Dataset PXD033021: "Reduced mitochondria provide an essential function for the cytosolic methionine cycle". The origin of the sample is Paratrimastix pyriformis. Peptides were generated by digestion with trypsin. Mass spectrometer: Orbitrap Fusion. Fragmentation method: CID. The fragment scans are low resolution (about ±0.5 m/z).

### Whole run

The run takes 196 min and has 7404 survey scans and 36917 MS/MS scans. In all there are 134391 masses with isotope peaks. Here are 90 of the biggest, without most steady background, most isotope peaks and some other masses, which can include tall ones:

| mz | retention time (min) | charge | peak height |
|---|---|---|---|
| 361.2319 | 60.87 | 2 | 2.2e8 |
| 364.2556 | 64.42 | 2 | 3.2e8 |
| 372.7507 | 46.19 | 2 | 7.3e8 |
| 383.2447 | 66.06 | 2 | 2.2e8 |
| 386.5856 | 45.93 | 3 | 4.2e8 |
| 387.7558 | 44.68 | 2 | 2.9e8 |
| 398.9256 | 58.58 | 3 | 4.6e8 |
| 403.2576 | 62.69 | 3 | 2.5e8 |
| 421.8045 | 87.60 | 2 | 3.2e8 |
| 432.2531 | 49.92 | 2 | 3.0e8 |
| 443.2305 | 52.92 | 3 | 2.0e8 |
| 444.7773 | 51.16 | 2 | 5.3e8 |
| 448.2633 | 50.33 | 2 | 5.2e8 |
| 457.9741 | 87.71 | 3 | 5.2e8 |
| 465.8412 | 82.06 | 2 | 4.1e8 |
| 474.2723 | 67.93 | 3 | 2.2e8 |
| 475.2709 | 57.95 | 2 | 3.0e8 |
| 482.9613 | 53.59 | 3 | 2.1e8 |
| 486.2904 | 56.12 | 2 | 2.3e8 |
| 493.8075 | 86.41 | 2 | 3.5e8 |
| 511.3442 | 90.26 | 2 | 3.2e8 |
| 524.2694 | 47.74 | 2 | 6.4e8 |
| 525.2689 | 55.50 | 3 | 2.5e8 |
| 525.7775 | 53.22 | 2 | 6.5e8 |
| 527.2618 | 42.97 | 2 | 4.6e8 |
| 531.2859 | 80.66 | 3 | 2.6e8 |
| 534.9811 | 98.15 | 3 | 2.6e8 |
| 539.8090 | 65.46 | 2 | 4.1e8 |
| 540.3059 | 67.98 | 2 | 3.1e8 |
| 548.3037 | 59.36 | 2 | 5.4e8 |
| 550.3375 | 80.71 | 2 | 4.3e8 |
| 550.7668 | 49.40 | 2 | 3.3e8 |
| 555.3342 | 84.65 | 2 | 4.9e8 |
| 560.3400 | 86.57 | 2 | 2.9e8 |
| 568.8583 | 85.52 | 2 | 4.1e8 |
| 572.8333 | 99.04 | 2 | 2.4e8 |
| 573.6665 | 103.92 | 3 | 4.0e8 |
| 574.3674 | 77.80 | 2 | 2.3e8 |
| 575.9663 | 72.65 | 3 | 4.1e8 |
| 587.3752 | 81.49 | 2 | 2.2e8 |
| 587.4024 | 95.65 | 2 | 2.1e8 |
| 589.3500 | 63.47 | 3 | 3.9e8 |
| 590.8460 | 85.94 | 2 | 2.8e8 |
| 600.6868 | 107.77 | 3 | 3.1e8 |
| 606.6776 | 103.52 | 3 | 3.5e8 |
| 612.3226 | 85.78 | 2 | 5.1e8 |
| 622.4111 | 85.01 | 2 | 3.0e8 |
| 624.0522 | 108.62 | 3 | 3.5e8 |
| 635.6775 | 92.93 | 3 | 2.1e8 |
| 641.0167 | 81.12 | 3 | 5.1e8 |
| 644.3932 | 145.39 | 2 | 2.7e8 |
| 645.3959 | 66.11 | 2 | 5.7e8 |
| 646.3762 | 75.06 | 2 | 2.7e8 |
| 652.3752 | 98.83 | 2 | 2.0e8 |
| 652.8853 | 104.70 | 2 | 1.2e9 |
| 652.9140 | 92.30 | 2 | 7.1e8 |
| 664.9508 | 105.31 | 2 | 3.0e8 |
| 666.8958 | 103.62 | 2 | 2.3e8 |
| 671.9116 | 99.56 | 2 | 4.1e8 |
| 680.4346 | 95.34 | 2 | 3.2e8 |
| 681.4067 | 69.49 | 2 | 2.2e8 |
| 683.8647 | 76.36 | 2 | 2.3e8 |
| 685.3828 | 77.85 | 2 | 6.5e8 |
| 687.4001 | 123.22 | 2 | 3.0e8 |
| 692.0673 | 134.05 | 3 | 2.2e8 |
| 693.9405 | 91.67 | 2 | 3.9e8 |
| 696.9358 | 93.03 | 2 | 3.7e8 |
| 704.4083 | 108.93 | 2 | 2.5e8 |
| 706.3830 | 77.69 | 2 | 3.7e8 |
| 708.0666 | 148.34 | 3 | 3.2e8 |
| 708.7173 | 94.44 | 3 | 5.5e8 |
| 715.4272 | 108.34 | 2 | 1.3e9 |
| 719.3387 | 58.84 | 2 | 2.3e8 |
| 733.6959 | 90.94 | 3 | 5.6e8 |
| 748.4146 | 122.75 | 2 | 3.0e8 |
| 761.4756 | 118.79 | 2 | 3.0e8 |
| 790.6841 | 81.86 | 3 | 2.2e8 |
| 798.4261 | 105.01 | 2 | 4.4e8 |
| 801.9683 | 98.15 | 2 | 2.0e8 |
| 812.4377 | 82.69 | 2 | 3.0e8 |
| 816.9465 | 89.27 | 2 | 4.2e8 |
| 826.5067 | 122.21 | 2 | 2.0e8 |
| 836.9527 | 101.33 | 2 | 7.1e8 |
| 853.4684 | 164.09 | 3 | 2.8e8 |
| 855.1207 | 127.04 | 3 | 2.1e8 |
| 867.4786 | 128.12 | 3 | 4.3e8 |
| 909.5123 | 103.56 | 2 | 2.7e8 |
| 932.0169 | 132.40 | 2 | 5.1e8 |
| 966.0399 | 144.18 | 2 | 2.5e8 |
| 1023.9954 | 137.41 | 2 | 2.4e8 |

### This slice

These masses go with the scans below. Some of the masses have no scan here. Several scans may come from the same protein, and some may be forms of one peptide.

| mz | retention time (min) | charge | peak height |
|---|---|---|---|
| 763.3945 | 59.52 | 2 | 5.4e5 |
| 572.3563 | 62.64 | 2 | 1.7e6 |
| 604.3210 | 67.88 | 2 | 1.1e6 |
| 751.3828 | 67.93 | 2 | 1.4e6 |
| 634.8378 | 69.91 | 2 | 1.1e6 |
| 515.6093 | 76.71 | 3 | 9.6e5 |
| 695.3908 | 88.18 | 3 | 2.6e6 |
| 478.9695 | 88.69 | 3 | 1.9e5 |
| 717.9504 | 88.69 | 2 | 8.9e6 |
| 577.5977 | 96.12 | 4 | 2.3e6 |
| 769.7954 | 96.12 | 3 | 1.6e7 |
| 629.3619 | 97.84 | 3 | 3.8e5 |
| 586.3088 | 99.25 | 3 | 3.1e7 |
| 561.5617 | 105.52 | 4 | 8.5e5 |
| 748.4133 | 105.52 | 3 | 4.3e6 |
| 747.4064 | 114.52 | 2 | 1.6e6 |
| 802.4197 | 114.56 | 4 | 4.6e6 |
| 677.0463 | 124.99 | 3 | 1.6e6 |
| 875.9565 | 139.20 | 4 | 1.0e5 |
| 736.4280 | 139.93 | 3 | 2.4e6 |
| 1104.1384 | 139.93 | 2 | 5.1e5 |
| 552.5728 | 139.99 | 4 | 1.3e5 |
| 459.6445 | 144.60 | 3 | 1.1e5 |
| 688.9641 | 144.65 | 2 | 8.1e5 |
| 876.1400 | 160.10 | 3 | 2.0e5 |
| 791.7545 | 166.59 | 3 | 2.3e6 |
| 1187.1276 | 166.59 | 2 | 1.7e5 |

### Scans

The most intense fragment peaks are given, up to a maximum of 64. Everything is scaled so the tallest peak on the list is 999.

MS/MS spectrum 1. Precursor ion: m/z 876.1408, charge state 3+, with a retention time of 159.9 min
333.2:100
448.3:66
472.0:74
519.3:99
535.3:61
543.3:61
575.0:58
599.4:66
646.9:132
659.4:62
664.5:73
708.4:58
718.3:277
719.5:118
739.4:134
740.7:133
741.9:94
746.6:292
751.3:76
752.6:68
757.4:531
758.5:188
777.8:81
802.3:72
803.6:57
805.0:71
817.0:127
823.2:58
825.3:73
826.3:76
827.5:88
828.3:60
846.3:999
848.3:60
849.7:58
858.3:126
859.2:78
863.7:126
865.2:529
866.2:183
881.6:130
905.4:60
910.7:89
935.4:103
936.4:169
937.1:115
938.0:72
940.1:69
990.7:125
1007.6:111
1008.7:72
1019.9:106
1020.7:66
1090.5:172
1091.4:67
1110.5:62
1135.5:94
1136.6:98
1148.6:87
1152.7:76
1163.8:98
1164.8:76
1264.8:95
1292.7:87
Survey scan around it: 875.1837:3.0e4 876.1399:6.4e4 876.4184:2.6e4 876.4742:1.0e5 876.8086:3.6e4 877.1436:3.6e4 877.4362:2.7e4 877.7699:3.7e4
Best hit: [TMT6plex]-ELATLPPLVEQAQAAFAQADASR
Estimated confidence: confident, 99%
Next best: nothing close
Protein: DNA helicase (PAPYR_892, A0ABQ8UX00)
Assignments:
y3 333.2
y4 448.3
b2 472.0
y5 519.3
b3 543.3
y7 718.3
b5-H2O 739.4
b12(2+) 746.6
b5 757.4
b5 13C 758.5
b14(2+) 846.3
y8-NH3 848.3
y8 865.2
y8 13C 866.2
b15(2+) 881.6
y18(2+) 935.4
y9 936.4
b17(2+) 990.7
y10 1007.6
y10 13C 1008.7
b19(2+) 1090.5
y11 1135.5
b9 1163.8
b9 13C 1164.8
a10 1264.8
b10 1292.7

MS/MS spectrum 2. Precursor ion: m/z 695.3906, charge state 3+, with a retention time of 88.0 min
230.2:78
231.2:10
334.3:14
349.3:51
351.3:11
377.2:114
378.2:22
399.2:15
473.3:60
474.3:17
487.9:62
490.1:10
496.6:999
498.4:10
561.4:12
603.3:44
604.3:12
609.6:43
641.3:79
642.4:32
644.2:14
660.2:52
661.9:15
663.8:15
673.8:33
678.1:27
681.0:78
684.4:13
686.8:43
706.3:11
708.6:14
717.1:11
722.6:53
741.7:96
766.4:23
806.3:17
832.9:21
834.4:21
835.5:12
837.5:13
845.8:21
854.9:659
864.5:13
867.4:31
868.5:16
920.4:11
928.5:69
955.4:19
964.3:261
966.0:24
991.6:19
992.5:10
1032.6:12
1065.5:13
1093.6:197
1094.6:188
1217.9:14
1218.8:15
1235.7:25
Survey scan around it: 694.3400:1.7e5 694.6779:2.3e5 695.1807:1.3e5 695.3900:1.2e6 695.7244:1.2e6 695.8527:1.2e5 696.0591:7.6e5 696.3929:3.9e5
Best hit: [TMT6plex]-FPEYTPEPPRPAPK[TMT6plex]
Estimated confidence: confident, 99%
Next best: nothing close
Protein: Cilia-and flagella-associated protein 96 (PAPYR_1457, A0ABQ8URP6)
Assignments:
a1 349.3
b1 377.2
b1 13C 378.2
y2 473.3
y7(2+) 496.6
b3 603.3
b3 13C 604.3
y9(2+) 609.6
y4 641.3
y4 13C 642.4
b10(2+) 722.6
y11(2+) 741.7
b4 766.4
b13(2+) or y13(2+) 854.9
b5 867.4
b5 13C 868.5
b6 964.3
y7 991.6
y7 13C 992.5
b7 1093.6

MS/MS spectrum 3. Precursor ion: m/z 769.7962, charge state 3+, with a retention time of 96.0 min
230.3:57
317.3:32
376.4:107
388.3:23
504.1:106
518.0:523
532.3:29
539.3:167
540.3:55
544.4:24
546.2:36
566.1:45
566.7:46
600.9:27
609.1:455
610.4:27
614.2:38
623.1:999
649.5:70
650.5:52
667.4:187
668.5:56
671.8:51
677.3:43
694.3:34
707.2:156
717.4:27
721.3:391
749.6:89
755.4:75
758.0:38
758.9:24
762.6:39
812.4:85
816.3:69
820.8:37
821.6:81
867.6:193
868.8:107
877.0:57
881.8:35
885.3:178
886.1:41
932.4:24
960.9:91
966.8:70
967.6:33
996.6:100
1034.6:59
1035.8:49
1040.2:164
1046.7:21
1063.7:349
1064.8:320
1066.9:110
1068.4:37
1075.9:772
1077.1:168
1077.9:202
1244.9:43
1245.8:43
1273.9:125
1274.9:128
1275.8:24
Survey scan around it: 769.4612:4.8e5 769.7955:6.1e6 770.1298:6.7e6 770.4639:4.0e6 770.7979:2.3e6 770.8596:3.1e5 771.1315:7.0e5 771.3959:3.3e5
Best hit: [TMT6plex]-SAGTMK[TMT6plex]PLPVTVQYK[TMT6plex]
Estimated confidence: confident, 99%
Next best: nothing close
Protein: Translocon-associated protein subunit beta (PAPYR_460, A0ABQ8UXJ0)
Assignments:
b1 317.3
y1 376.4
b2 388.3
b6(2+) 518.0
y7(2+) 532.3
y2 539.3
y2 13C 540.3
b4 546.2
b8(2+) 623.1
y3 667.4
y3 13C 668.5
b5 677.3
b10(2+) 721.3
b11-H2O(2+) 762.6
y5 867.6
y11(2+) 881.8
b13(2+) 885.3
y13(2+) 960.9
b6 1034.6
b6 13C 1035.8
y7 1063.7
b8 1244.9
y9 1273.9

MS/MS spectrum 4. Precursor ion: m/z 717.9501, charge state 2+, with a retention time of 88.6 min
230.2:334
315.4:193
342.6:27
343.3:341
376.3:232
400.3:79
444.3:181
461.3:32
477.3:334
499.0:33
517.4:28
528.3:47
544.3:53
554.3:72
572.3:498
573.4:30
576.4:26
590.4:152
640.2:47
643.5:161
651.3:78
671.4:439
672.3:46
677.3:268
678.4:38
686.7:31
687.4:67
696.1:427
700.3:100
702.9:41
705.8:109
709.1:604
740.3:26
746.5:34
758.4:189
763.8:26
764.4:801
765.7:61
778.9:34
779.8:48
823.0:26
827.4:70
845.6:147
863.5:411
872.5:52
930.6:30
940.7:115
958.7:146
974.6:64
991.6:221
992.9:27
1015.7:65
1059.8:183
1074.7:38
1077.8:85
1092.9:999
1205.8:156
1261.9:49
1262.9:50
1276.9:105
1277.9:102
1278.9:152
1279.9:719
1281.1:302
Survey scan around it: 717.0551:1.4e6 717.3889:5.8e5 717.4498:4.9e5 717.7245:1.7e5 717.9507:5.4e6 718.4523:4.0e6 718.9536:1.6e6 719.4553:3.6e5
Best hit: [TMT6plex]-ITQVSSLTK[TMT6plex]
Estimated confidence: confident, 99%
Next best: nothing close
Protein: DNA helicase (PAPYR_892, A0ABQ8UX00)
Assignments:
a1 315.4
b1 343.3
y1 376.3
b2 444.3
y2 477.3
a3 544.3
b3-H2O 554.3
b3 572.3
y3 590.4
b4 671.4
b4 13C 672.3
y4 677.3
y4 13C 678.4
precursor-H2O(2+) 709.1
y5-H2O 746.5
b5 758.4
y5 764.4
b6 or y6-H2O 845.6
y6 863.5
a7 930.6
b7 958.7
y7-NH3 974.6
y7 991.6
b8 1059.8
y8-H2O 1074.7
y8 1092.9

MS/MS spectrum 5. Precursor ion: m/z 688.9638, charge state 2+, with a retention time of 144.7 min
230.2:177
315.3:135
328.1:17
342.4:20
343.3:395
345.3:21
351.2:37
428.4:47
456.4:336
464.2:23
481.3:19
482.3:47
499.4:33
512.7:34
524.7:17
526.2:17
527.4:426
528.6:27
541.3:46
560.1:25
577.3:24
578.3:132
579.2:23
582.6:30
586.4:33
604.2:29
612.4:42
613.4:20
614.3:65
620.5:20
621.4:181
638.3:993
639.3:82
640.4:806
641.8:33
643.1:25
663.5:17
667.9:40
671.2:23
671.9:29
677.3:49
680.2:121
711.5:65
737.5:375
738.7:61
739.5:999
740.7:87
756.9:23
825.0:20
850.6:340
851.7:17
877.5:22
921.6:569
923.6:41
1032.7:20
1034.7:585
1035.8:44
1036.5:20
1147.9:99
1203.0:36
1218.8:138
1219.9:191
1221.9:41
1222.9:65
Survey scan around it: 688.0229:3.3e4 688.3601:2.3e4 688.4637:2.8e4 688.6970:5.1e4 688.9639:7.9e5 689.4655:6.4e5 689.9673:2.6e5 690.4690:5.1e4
Best hit: [TMT6plex]-LLALVPPVGLR
Estimated confidence: confident, 99%
Next best: nothing close
Protein: Inositol 1 (PAPYR_211, A0ABQ8UZI5)
Assignments:
a1 315.3
b1 343.3
y3 345.3
a2 428.4
b2 456.4
a3 499.4
b3 527.4
b3 13C 528.6
y5 541.3
y6-NH3 621.4
y6 638.3
y6 13C 639.3
b4 640.4
precursor-H2O(2+) 680.2
y7 737.5
b5 739.5
b5 13C 740.7
y8 850.6
y8 13C 851.7
y9 921.6
b8 1032.7
y10 1034.7
y10 13C 1035.8

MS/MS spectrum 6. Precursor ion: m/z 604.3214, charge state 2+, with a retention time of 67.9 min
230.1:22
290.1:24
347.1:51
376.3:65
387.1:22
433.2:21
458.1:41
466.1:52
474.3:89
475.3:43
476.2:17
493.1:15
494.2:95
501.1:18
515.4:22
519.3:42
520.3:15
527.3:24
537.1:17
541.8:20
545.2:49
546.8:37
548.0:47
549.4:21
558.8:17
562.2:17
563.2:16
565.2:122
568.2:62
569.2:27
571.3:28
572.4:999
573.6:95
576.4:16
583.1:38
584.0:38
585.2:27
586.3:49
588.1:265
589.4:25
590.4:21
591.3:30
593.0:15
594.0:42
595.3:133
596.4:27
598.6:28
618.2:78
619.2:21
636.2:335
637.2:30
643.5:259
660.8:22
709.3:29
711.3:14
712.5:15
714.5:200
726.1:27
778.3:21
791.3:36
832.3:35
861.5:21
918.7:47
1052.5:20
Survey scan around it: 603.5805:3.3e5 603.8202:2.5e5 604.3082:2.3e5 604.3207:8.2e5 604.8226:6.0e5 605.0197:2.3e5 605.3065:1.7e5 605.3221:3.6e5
Best hit: C[Carbamidomethyl]EGFAAPVK[TMT6plex]
Estimated confidence: confident, 99%
Next best: nothing close
Protein: Pre-mRNA-processing factor 19 (PAPYR_1961, A0ABQ8UQH0)
Assignments:
b2 290.1
b3 347.1
y1 376.3
y2 475.3
b4 494.2
b5 565.2
y3 572.4
precursor-H2O(2+) 595.3
b6-H2O 618.2
b6-H2O 13C 619.2
b6 636.2
b6 13C 637.2
y4 643.5
y5 714.5
b8 832.3
y6 861.5
y7 918.7

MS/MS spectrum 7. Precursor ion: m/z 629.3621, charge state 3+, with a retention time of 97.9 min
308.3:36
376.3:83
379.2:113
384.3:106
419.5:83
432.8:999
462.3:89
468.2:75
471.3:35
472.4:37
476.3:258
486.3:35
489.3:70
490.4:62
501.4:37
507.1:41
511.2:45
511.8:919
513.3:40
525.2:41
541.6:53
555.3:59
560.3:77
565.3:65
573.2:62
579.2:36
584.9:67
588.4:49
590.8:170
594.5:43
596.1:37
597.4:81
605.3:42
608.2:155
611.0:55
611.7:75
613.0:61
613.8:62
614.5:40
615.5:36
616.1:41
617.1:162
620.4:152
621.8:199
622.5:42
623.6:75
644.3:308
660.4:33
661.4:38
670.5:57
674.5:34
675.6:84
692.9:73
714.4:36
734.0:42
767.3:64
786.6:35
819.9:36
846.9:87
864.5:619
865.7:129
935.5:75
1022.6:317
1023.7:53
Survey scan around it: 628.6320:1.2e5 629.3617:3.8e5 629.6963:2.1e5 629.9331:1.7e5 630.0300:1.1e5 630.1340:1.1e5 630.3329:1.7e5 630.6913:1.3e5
Best hit: [TMT6plex]-QSQAPPLAPPPLPTSR
Estimated confidence: fairly confident, 90%
Next best: nothing close
Protein: Inositol 1 (PAPYR_211, A0ABQ8UZI5)
Assignments:
y7(2+) 384.3
y8(2+) 432.8
b7(2+) 476.3
b8(2+) 511.8
y12(2+) 621.8
b4 644.3
y6 670.5
y7 767.3
y8 864.5
y8 13C 865.7
y9 935.5
b8 1022.6
b8 13C 1023.7

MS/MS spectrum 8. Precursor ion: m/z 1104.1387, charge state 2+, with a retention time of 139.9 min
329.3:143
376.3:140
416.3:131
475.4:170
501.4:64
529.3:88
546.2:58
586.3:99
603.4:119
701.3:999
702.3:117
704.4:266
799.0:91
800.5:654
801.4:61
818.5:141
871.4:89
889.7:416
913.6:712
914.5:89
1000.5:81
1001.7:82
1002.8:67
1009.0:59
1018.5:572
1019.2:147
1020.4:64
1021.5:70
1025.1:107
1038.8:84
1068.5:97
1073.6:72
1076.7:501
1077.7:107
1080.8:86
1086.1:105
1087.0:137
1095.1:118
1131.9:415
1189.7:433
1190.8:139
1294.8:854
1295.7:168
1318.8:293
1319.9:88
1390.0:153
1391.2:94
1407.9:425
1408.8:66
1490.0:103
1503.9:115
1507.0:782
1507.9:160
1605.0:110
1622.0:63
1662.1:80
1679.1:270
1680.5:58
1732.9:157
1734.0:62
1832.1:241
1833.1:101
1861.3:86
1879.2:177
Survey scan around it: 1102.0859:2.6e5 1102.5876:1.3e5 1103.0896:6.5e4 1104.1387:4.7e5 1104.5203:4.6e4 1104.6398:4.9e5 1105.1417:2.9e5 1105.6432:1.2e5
Best hit: [TMT6plex]-VSLGDVIYIEANTGAVK[TMT6plex]
Estimated confidence: confident, 99%
Next best: nothing close
Protein: DNA helicase (PAPYR_892, A0ABQ8UX00)
Assignments:
b1 329.3
y1 376.3
b2 416.3
y2 475.4
a3 501.4
b3 529.3
y3 546.2
b4 586.3
y4 603.4
b5 701.3
b5 13C 702.3
y5 704.4
b6 800.5
b6 13C 801.4
y6 818.5
y7 889.7
b7 913.6
b7 13C 914.5
y8-NH3 1001.7
y8 1018.5
b8 1076.7
b8 13C 1077.7
precursor-H2O(2+) 1095.1
y9 1131.9
b9 1189.7
b9 13C 1190.8
y10 1294.8
y10 13C 1295.7
b10 1318.8
b10 13C 1319.9
b11 or y11-H2O 1390.0
y11 1407.9
y11 13C 1408.8
y12-NH3 1490.0
b12 1503.9
y12 1507.0
y12 13C 1507.9
b13 1605.0
y13 1622.0
b14 1662.1
y14 1679.1
b15 1732.9
b15 13C 1734.0
b16 1832.1
b16 13C 1833.1
y16 1879.2

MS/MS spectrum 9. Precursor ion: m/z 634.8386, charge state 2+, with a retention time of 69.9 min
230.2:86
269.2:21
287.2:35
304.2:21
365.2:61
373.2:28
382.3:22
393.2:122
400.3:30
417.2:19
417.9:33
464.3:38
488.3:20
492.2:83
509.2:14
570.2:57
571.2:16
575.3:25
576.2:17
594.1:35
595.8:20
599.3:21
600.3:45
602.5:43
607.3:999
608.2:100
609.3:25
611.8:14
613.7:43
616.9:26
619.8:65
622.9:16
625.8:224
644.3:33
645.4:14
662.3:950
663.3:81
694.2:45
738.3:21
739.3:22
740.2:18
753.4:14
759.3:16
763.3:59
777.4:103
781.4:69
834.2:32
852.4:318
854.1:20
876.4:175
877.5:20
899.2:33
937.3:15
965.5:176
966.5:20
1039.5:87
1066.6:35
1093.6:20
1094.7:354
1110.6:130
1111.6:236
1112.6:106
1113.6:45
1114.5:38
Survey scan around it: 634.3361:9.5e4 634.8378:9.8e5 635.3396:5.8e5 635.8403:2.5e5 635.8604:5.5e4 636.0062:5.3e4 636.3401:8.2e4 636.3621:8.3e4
Best hit: [TMT6plex]-YVDSSALER
Estimated confidence: confident, 99%
Next best: nothing close
Protein: Cilia-and flagella-associated protein 96 (PAPYR_1457, A0ABQ8URP6)
Assignments:
y2-NH3 287.2
y2 304.2
a1 365.2
b1 393.2
a2 464.3
y4 488.3
b2 492.2
y5 575.3
b3 607.3
b3 13C 608.2
precursor-H2O(2+) 625.8
y6-H2O 644.3
y6 662.3
y6 13C 663.3
b4 694.2
y7-H2O 759.3
b5-H2O 763.3
y7 777.4
b5 781.4
b6 852.4
y8 876.4
y8 13C 877.5
b7 965.5
b7 13C 966.5
a8 1066.6
b8 1094.7

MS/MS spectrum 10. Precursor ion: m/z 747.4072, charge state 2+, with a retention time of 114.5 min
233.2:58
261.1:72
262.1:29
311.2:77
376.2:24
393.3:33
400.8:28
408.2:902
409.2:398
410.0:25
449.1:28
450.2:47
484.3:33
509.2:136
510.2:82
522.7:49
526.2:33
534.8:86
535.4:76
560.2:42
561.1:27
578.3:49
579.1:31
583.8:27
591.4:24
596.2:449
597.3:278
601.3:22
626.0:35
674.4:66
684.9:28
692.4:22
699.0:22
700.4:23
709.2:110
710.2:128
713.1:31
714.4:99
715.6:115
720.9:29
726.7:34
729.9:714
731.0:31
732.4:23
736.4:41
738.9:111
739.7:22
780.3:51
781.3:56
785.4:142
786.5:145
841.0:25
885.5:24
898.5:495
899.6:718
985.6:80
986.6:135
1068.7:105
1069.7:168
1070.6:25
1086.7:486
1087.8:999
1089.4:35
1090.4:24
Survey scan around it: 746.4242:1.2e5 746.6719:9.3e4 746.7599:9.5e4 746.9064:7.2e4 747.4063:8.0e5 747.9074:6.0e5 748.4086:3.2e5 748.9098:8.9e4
Best hit: [TMT6plex]-ATQALAISTPYE
Estimated confidence: confident, 99%
Next best: nothing close
Protein: LAG1 longevity assurance 2 (PAPYR_674, A0ABQ8UUX4)
Assignments:
y2 311.2
y3 408.2
y4 509.2
y5-H2O 578.3
y5 596.2
b4 601.3
y6 709.2
b5 714.4
y7 780.3
b6 785.4
b7 898.5
b8 985.6
b9-H2O 1068.7
b9-NH3 1069.7
b9-NH3 13C 1070.6
b9 1086.7

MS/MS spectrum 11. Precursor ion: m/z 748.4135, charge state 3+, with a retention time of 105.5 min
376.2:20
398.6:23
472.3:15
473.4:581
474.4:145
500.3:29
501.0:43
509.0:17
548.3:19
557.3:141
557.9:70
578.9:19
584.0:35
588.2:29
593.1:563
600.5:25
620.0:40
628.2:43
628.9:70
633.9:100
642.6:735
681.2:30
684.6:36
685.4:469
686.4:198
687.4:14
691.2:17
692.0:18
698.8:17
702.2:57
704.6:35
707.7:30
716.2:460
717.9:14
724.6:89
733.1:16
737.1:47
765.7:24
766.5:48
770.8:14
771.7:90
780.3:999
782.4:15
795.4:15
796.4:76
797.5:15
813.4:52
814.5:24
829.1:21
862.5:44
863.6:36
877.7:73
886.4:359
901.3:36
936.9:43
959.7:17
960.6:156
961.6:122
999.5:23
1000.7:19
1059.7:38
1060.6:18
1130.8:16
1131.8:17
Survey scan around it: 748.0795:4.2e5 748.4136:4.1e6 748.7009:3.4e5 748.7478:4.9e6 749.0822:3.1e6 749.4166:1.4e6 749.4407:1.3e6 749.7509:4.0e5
Best hit: [TMT6plex]-TGLVFDHNAVFQPDPK[TMT6plex]
Estimated confidence: confident, 99%
Next best: nothing close
Protein: Cilia-and flagella-associated protein 96 (PAPYR_1457, A0ABQ8URP6)
Assignments:
y2 473.4
y2 13C 474.4
b7(2+) 500.3
y3 588.2
b9(2+) 593.1
b10(2+) 642.6
y4 685.4
y4 13C 686.4
b11(2+) 716.2
b12-NH3(2+) 771.7
b12(2+) 780.3
y5-NH3 796.4
y5-NH3 13C 797.5
y5 813.4
y5 13C 814.5
b6 862.5
b14(2+) 886.4
y6 960.6
y6 13C 961.6
b7 999.5
y7 1059.7
y7 13C 1060.6

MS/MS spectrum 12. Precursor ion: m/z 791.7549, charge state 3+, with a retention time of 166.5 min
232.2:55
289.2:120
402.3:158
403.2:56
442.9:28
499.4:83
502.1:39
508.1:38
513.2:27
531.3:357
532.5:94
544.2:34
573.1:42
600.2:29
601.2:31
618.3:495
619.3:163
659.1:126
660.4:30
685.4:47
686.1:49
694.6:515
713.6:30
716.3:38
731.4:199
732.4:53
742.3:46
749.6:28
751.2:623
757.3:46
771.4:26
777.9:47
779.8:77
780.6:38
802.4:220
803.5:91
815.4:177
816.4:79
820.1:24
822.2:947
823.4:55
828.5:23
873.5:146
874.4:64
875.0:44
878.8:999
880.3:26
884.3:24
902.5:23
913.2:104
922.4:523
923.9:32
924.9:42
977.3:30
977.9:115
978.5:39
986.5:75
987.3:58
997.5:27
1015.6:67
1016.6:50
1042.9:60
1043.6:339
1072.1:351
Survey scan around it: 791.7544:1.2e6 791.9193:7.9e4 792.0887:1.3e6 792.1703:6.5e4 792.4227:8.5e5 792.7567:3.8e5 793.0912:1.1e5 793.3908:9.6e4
Best hit: [TMT6plex]-AQTEGVSIADDALAALSELGGR
Estimated confidence: confident, 99%
Next best: nothing close
Protein: DNA helicase (PAPYR_892, A0ABQ8UX00)
Assignments:
y2 232.2
y3 289.2
y4 402.3
y4 13C 403.2
y5 531.3
y5 13C 532.5
y6 618.3
y6 13C 619.3
b11(2+) 659.1
b12(2+) 694.6
b5 716.3
y7 731.4
y7 13C 732.4
b13(2+) 751.2
y16(2+) 779.8
y8 802.4
y8 13C 803.5
b6 815.4
b6 13C 816.4
b15(2+) 822.2
y9 873.5
y9 13C 874.4
b16(2+) 878.8
b7 902.5
y19(2+) or b17(2+) 922.4
b8-H2O 997.5
b8 1015.6
b8 13C 1016.6
b20(2+) 1072.1

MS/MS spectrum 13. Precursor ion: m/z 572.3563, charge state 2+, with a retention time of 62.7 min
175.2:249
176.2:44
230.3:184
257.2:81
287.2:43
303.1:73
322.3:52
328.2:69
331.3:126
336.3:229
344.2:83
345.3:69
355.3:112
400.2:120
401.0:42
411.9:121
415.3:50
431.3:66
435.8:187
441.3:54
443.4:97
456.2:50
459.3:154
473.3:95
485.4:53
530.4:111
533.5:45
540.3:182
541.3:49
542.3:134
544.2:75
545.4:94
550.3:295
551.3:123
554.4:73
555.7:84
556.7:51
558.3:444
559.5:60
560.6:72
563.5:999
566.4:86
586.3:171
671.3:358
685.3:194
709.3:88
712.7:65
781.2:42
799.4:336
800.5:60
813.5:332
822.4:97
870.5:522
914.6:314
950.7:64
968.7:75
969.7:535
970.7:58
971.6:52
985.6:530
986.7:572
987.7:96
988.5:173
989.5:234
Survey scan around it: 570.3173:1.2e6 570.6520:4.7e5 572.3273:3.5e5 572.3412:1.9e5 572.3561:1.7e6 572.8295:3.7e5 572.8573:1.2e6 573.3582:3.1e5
Best hit: [TMT6plex]-TQVIQAVR
Estimated confidence: confident, 99%
Next best: nothing close
Protein: Inositol 1 (PAPYR_211, A0ABQ8UZI5)
Assignments:
y1 175.2
y2-NH3 257.2
a1 303.1
y3-NH3 328.2
b1 331.3
a2 431.3
b2-H2O 441.3
y4-NH3 456.2
b2 459.3
y4 473.3
a3 530.4
b3-H2O 540.3
b3 558.3
precursor-H2O(2+) 563.5
y5 586.3
b4 671.3
y6 685.3
b5 799.4
b5 13C 800.5
y7 813.5
b6 870.5
b7 969.7
b7 13C 970.7

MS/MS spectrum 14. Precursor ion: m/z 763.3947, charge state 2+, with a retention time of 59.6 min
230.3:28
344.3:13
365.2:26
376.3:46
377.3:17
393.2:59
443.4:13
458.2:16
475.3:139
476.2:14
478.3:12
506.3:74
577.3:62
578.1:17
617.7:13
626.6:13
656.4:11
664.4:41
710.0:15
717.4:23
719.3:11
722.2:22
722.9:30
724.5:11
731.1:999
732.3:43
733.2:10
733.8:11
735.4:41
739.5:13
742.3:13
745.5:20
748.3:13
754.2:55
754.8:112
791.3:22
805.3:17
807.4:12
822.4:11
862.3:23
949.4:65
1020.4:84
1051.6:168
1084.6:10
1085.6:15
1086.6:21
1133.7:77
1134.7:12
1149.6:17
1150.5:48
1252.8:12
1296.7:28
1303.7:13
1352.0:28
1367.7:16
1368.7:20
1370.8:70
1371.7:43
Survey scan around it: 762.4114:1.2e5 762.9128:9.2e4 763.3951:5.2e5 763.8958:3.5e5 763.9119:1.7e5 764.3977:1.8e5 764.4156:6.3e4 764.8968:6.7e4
Best hit: [TMT6plex]-YLASASNDNSVR
Estimated confidence: confident, 99%
Next best: nothing close
Protein: Pre-mRNA-processing factor 19 (PAPYR_1961, A0ABQ8UQH0)
Assignments:
a1 365.2
b1 393.2
y4 475.3
y4 13C 476.2
b2 506.3
b3 577.3
b4 664.4
b5-H2O 717.4
b5 735.4
y7 791.3
y8 862.3
y9 949.4
y10 1020.4
b8 1051.6
y11 1133.7
y11 13C 1134.7

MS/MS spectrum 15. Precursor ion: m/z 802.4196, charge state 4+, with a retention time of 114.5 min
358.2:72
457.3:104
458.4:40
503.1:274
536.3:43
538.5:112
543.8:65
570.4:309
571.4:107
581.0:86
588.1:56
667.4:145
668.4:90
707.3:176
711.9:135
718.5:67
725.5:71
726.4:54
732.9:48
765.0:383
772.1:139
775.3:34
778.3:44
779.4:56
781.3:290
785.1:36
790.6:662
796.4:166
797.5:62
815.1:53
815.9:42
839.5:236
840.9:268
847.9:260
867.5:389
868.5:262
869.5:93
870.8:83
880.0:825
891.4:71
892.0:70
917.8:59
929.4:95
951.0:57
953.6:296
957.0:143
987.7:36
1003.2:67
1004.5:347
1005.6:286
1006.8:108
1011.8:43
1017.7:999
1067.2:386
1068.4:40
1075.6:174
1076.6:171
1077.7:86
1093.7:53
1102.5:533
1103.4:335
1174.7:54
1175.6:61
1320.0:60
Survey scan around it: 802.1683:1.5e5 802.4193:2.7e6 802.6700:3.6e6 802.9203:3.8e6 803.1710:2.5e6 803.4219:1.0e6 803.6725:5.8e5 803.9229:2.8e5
Best hit: [TMT6plex]-QVLPGDSEK[TMT6plex]DTEFQVAHAEMLTFR
Estimated confidence: confident, 99%
Next best: nothing close
Protein: Translocon-associated protein subunit beta (PAPYR_460, A0ABQ8UXJ0)
Assignments:
b1 358.2
b2 457.3
b2 13C 458.4
y4 536.3
y9(2+) 538.5
b3 570.4
b3 13C 571.4
y5 667.4
b9(2+) 707.3
y12(2+) 725.5
y6-H2O 778.3
y6-NH3 779.4
y6 796.4
y6 13C 797.5
b11(2+) 815.1
b6 839.5
y14(2+) 840.9
y7 867.5
y7 13C 868.5
y8 1004.5
y9 1075.6
b16(2+) 1102.5
y10 1174.7
y18-H2O(2+) 1175.6

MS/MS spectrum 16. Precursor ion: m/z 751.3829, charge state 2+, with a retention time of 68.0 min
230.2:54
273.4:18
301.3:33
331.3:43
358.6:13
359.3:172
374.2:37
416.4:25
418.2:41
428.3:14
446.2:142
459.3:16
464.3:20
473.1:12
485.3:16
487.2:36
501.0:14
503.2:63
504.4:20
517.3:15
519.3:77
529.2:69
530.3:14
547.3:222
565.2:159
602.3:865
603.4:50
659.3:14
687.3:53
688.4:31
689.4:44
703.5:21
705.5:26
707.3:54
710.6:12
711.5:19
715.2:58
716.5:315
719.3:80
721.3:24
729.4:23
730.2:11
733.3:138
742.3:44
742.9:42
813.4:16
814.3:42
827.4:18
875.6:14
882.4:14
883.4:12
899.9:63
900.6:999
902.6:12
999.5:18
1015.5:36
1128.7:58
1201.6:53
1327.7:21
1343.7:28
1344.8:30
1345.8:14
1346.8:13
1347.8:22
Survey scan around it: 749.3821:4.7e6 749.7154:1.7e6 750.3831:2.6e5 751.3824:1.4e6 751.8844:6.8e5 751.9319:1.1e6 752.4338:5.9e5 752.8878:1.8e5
Best hit: [TMT6plex]-AWDPQTAEAQR
Estimated confidence: confident, 99%
Next best: nothing close
Protein: Inositol 1 (PAPYR_211, A0ABQ8UZI5)
Assignments:
b1 301.3
y3 374.2
b2 487.2
y4 503.2
y4 13C 504.4
b3 602.3
b3 13C 603.4
y8 900.6
y9 1015.5
b8 1128.7
y10 1201.6
b10 1327.7

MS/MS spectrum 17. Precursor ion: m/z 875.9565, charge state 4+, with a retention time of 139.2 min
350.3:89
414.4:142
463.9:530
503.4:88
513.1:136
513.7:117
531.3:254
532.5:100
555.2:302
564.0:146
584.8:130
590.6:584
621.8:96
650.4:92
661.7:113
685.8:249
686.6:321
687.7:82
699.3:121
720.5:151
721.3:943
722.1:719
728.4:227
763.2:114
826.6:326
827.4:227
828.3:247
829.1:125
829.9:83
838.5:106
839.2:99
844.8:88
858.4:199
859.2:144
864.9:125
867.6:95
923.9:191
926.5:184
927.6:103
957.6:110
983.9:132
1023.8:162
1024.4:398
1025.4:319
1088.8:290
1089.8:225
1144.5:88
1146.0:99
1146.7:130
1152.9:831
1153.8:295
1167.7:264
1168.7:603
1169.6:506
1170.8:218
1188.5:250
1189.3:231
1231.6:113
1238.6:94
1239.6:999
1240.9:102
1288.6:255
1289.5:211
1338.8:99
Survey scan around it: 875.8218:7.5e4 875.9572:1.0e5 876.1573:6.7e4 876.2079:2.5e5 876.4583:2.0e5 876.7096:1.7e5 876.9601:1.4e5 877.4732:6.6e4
Best hit: [TMT6plex]-MVAPAQVVTAQEDSVAEYWVVERPQEALR
Estimated confidence: fairly confident, 90%
Next best: nothing close
Protein: Inositol 1 (PAPYR_211, A0ABQ8UZI5)
Assignments:
b7(2+) 463.9
b3 531.3
b3 13C 532.5
b5 699.3
b7 926.5
b7 13C 927.6
y17(2+) 1024.4
y18(2+) 1088.8
b19(2+) or y19(2+) 1152.9
y20(2+) 1188.5
y21(2+) 1238.6
y22(2+) 1288.6

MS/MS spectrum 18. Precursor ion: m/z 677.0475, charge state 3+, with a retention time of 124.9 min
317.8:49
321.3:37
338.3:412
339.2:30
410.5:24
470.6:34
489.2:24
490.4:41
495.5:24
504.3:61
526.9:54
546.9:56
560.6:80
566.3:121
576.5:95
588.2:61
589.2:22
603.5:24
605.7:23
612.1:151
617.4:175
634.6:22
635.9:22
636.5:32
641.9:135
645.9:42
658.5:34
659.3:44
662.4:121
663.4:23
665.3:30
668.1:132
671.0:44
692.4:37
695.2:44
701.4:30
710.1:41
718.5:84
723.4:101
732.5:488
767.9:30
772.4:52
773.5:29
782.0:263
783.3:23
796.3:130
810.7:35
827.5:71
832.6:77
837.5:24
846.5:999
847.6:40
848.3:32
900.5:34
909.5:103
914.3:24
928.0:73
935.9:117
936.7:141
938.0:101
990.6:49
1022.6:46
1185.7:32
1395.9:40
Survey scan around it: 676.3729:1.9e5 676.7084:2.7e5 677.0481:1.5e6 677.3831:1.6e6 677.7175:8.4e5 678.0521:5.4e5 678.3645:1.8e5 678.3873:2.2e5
Best hit: [TMT6plex]-TFRPIYILTEVEYR
Estimated confidence: confident, 99%
Next best: nothing close
Protein: Translocon-associated protein subunit beta (PAPYR_460, A0ABQ8UXJ0)
Assignments:
b3(2+) 317.8
y2 338.3
b6(2+) 504.3
b7(2+) 560.6
y4 566.3
b8(2+) or b3-NH3 617.4
b9(2+) 668.1
y5 695.2
b10-H2O(2+) 723.4
b10(2+) 732.5
b11(2+) 782.0
y6 796.3
b5-NH3 827.5
b12(2+) 846.5
y7 909.5
b13(2+) 928.0
b6-NH3 990.6
y8 1022.6
y9 1185.7
y11 1395.9

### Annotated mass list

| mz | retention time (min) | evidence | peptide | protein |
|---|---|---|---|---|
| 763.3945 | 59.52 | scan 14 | [TMT6plex]-YLASASNDNSVR | Pre-mRNA-processing factor 19 (A0ABQ8UQH0) |
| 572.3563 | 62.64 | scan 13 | [TMT6plex]-TQVIQAVR | Inositol 1 (A0ABQ8UZI5) |
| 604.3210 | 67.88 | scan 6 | C[Carbamidomethyl]EGFAAPVK[TMT6plex] | Pre-mRNA-processing factor 19 (A0ABQ8UQH0) |
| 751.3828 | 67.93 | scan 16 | [TMT6plex]-AWDPQTAEAQR | Inositol 1 (A0ABQ8UZI5) |
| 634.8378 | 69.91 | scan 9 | [TMT6plex]-YVDSSALER | Cilia-and flagella-associated protein 96 (A0ABQ8URP6) |
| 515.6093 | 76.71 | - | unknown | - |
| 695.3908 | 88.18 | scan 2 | [TMT6plex]-FPEYTPEPPRPAPK[TMT6plex] | Cilia-and flagella-associated protein 96 (A0ABQ8URP6) |
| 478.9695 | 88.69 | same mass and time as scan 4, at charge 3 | [TMT6plex]-ITQVSSLTK[TMT6plex] | DNA helicase (A0ABQ8UX00) |
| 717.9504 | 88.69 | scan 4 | [TMT6plex]-ITQVSSLTK[TMT6plex] | DNA helicase (A0ABQ8UX00) |
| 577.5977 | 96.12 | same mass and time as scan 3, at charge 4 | [TMT6plex]-SAGTMK[TMT6plex]PLPVTVQYK[TMT6plex] | Translocon-associated protein subunit beta (A0ABQ8UXJ0) |
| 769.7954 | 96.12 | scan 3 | [TMT6plex]-SAGTMK[TMT6plex]PLPVTVQYK[TMT6plex] | Translocon-associated protein subunit beta (A0ABQ8UXJ0) |
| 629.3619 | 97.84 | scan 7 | [TMT6plex]-QSQAPPLAPPPLPTSR | Inositol 1 (A0ABQ8UZI5) |
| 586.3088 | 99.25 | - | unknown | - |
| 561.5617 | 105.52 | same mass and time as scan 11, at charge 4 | [TMT6plex]-TGLVFDHNAVFQPDPK[TMT6plex] | Cilia-and flagella-associated protein 96 (A0ABQ8URP6) |
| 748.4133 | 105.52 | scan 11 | [TMT6plex]-TGLVFDHNAVFQPDPK[TMT6plex] | Cilia-and flagella-associated protein 96 (A0ABQ8URP6) |
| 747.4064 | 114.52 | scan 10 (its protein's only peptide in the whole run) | [TMT6plex]-ATQALAISTPYE | LAG1 longevity assurance 2 (A0ABQ8UUX4) (rests on one peptide) |
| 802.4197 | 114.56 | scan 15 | [TMT6plex]-QVLPGDSEK[TMT6plex]DTEFQVAHAEMLTFR | Translocon-associated protein subunit beta (A0ABQ8UXJ0) |
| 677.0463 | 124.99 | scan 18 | [TMT6plex]-TFRPIYILTEVEYR | Translocon-associated protein subunit beta (A0ABQ8UXJ0) |
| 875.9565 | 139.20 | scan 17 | [TMT6plex]-MVAPAQVVTAQEDSVAEYWVVERPQEALR | Inositol 1 (A0ABQ8UZI5) |
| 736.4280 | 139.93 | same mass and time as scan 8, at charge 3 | [TMT6plex]-VSLGDVIYIEANTGAVK[TMT6plex] | DNA helicase (A0ABQ8UX00) |
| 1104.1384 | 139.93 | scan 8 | [TMT6plex]-VSLGDVIYIEANTGAVK[TMT6plex] | DNA helicase (A0ABQ8UX00) |
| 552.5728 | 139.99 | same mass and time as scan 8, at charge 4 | [TMT6plex]-VSLGDVIYIEANTGAVK[TMT6plex] | DNA helicase (A0ABQ8UX00) |
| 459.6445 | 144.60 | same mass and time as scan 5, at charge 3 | [TMT6plex]-LLALVPPVGLR | Inositol 1 (A0ABQ8UZI5) |
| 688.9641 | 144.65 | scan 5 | [TMT6plex]-LLALVPPVGLR | Inositol 1 (A0ABQ8UZI5) |
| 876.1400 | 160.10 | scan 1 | [TMT6plex]-ELATLPPLVEQAQAAFAQADASR | DNA helicase (A0ABQ8UX00) |
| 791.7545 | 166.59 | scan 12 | [TMT6plex]-AQTEGVSIADDALAALSELGGR | DNA helicase (A0ABQ8UX00) |
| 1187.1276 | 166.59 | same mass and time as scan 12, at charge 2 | [TMT6plex]-AQTEGVSIADDALAALSELGGR | DNA helicase (A0ABQ8UX00) |

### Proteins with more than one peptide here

- Scans 1, 4, 8 and 12: 4 peptides of DNA helicase (PAPYR_892, A0ABQ8UX00). These scans cover residues 783-805, 1244-1252, 1440-1456 and 1676-1697 of its 1728 residues.
- Scans 2, 9 and 11: 3 peptides of Cilia-and flagella-associated protein 96 (PAPYR_1457, A0ABQ8URP6). These scans cover residues 76-84, 200-215 and 251-264 of its 295 residues.
- Scans 3, 15 and 18: 3 peptides of Translocon-associated protein subunit beta (PAPYR_460, A0ABQ8UXJ0). These scans cover residues 116-165 of its 206 residues.
- Scans 5, 7, 13, 16 and 17: 5 peptides of Inositol 1 (PAPYR_211, A0ABQ8UZI5). These scans cover residues 412-427, 606-634, 1225-1235, 2367-2377 and 3440-3447 of its 3476 residues.
- Scans 6 and 14: 2 peptides of Pre-mRNA-processing factor 19 (PAPYR_1961, A0ABQ8UQH0). These scans cover residues 344-352 and 362-373 of its 473 residues.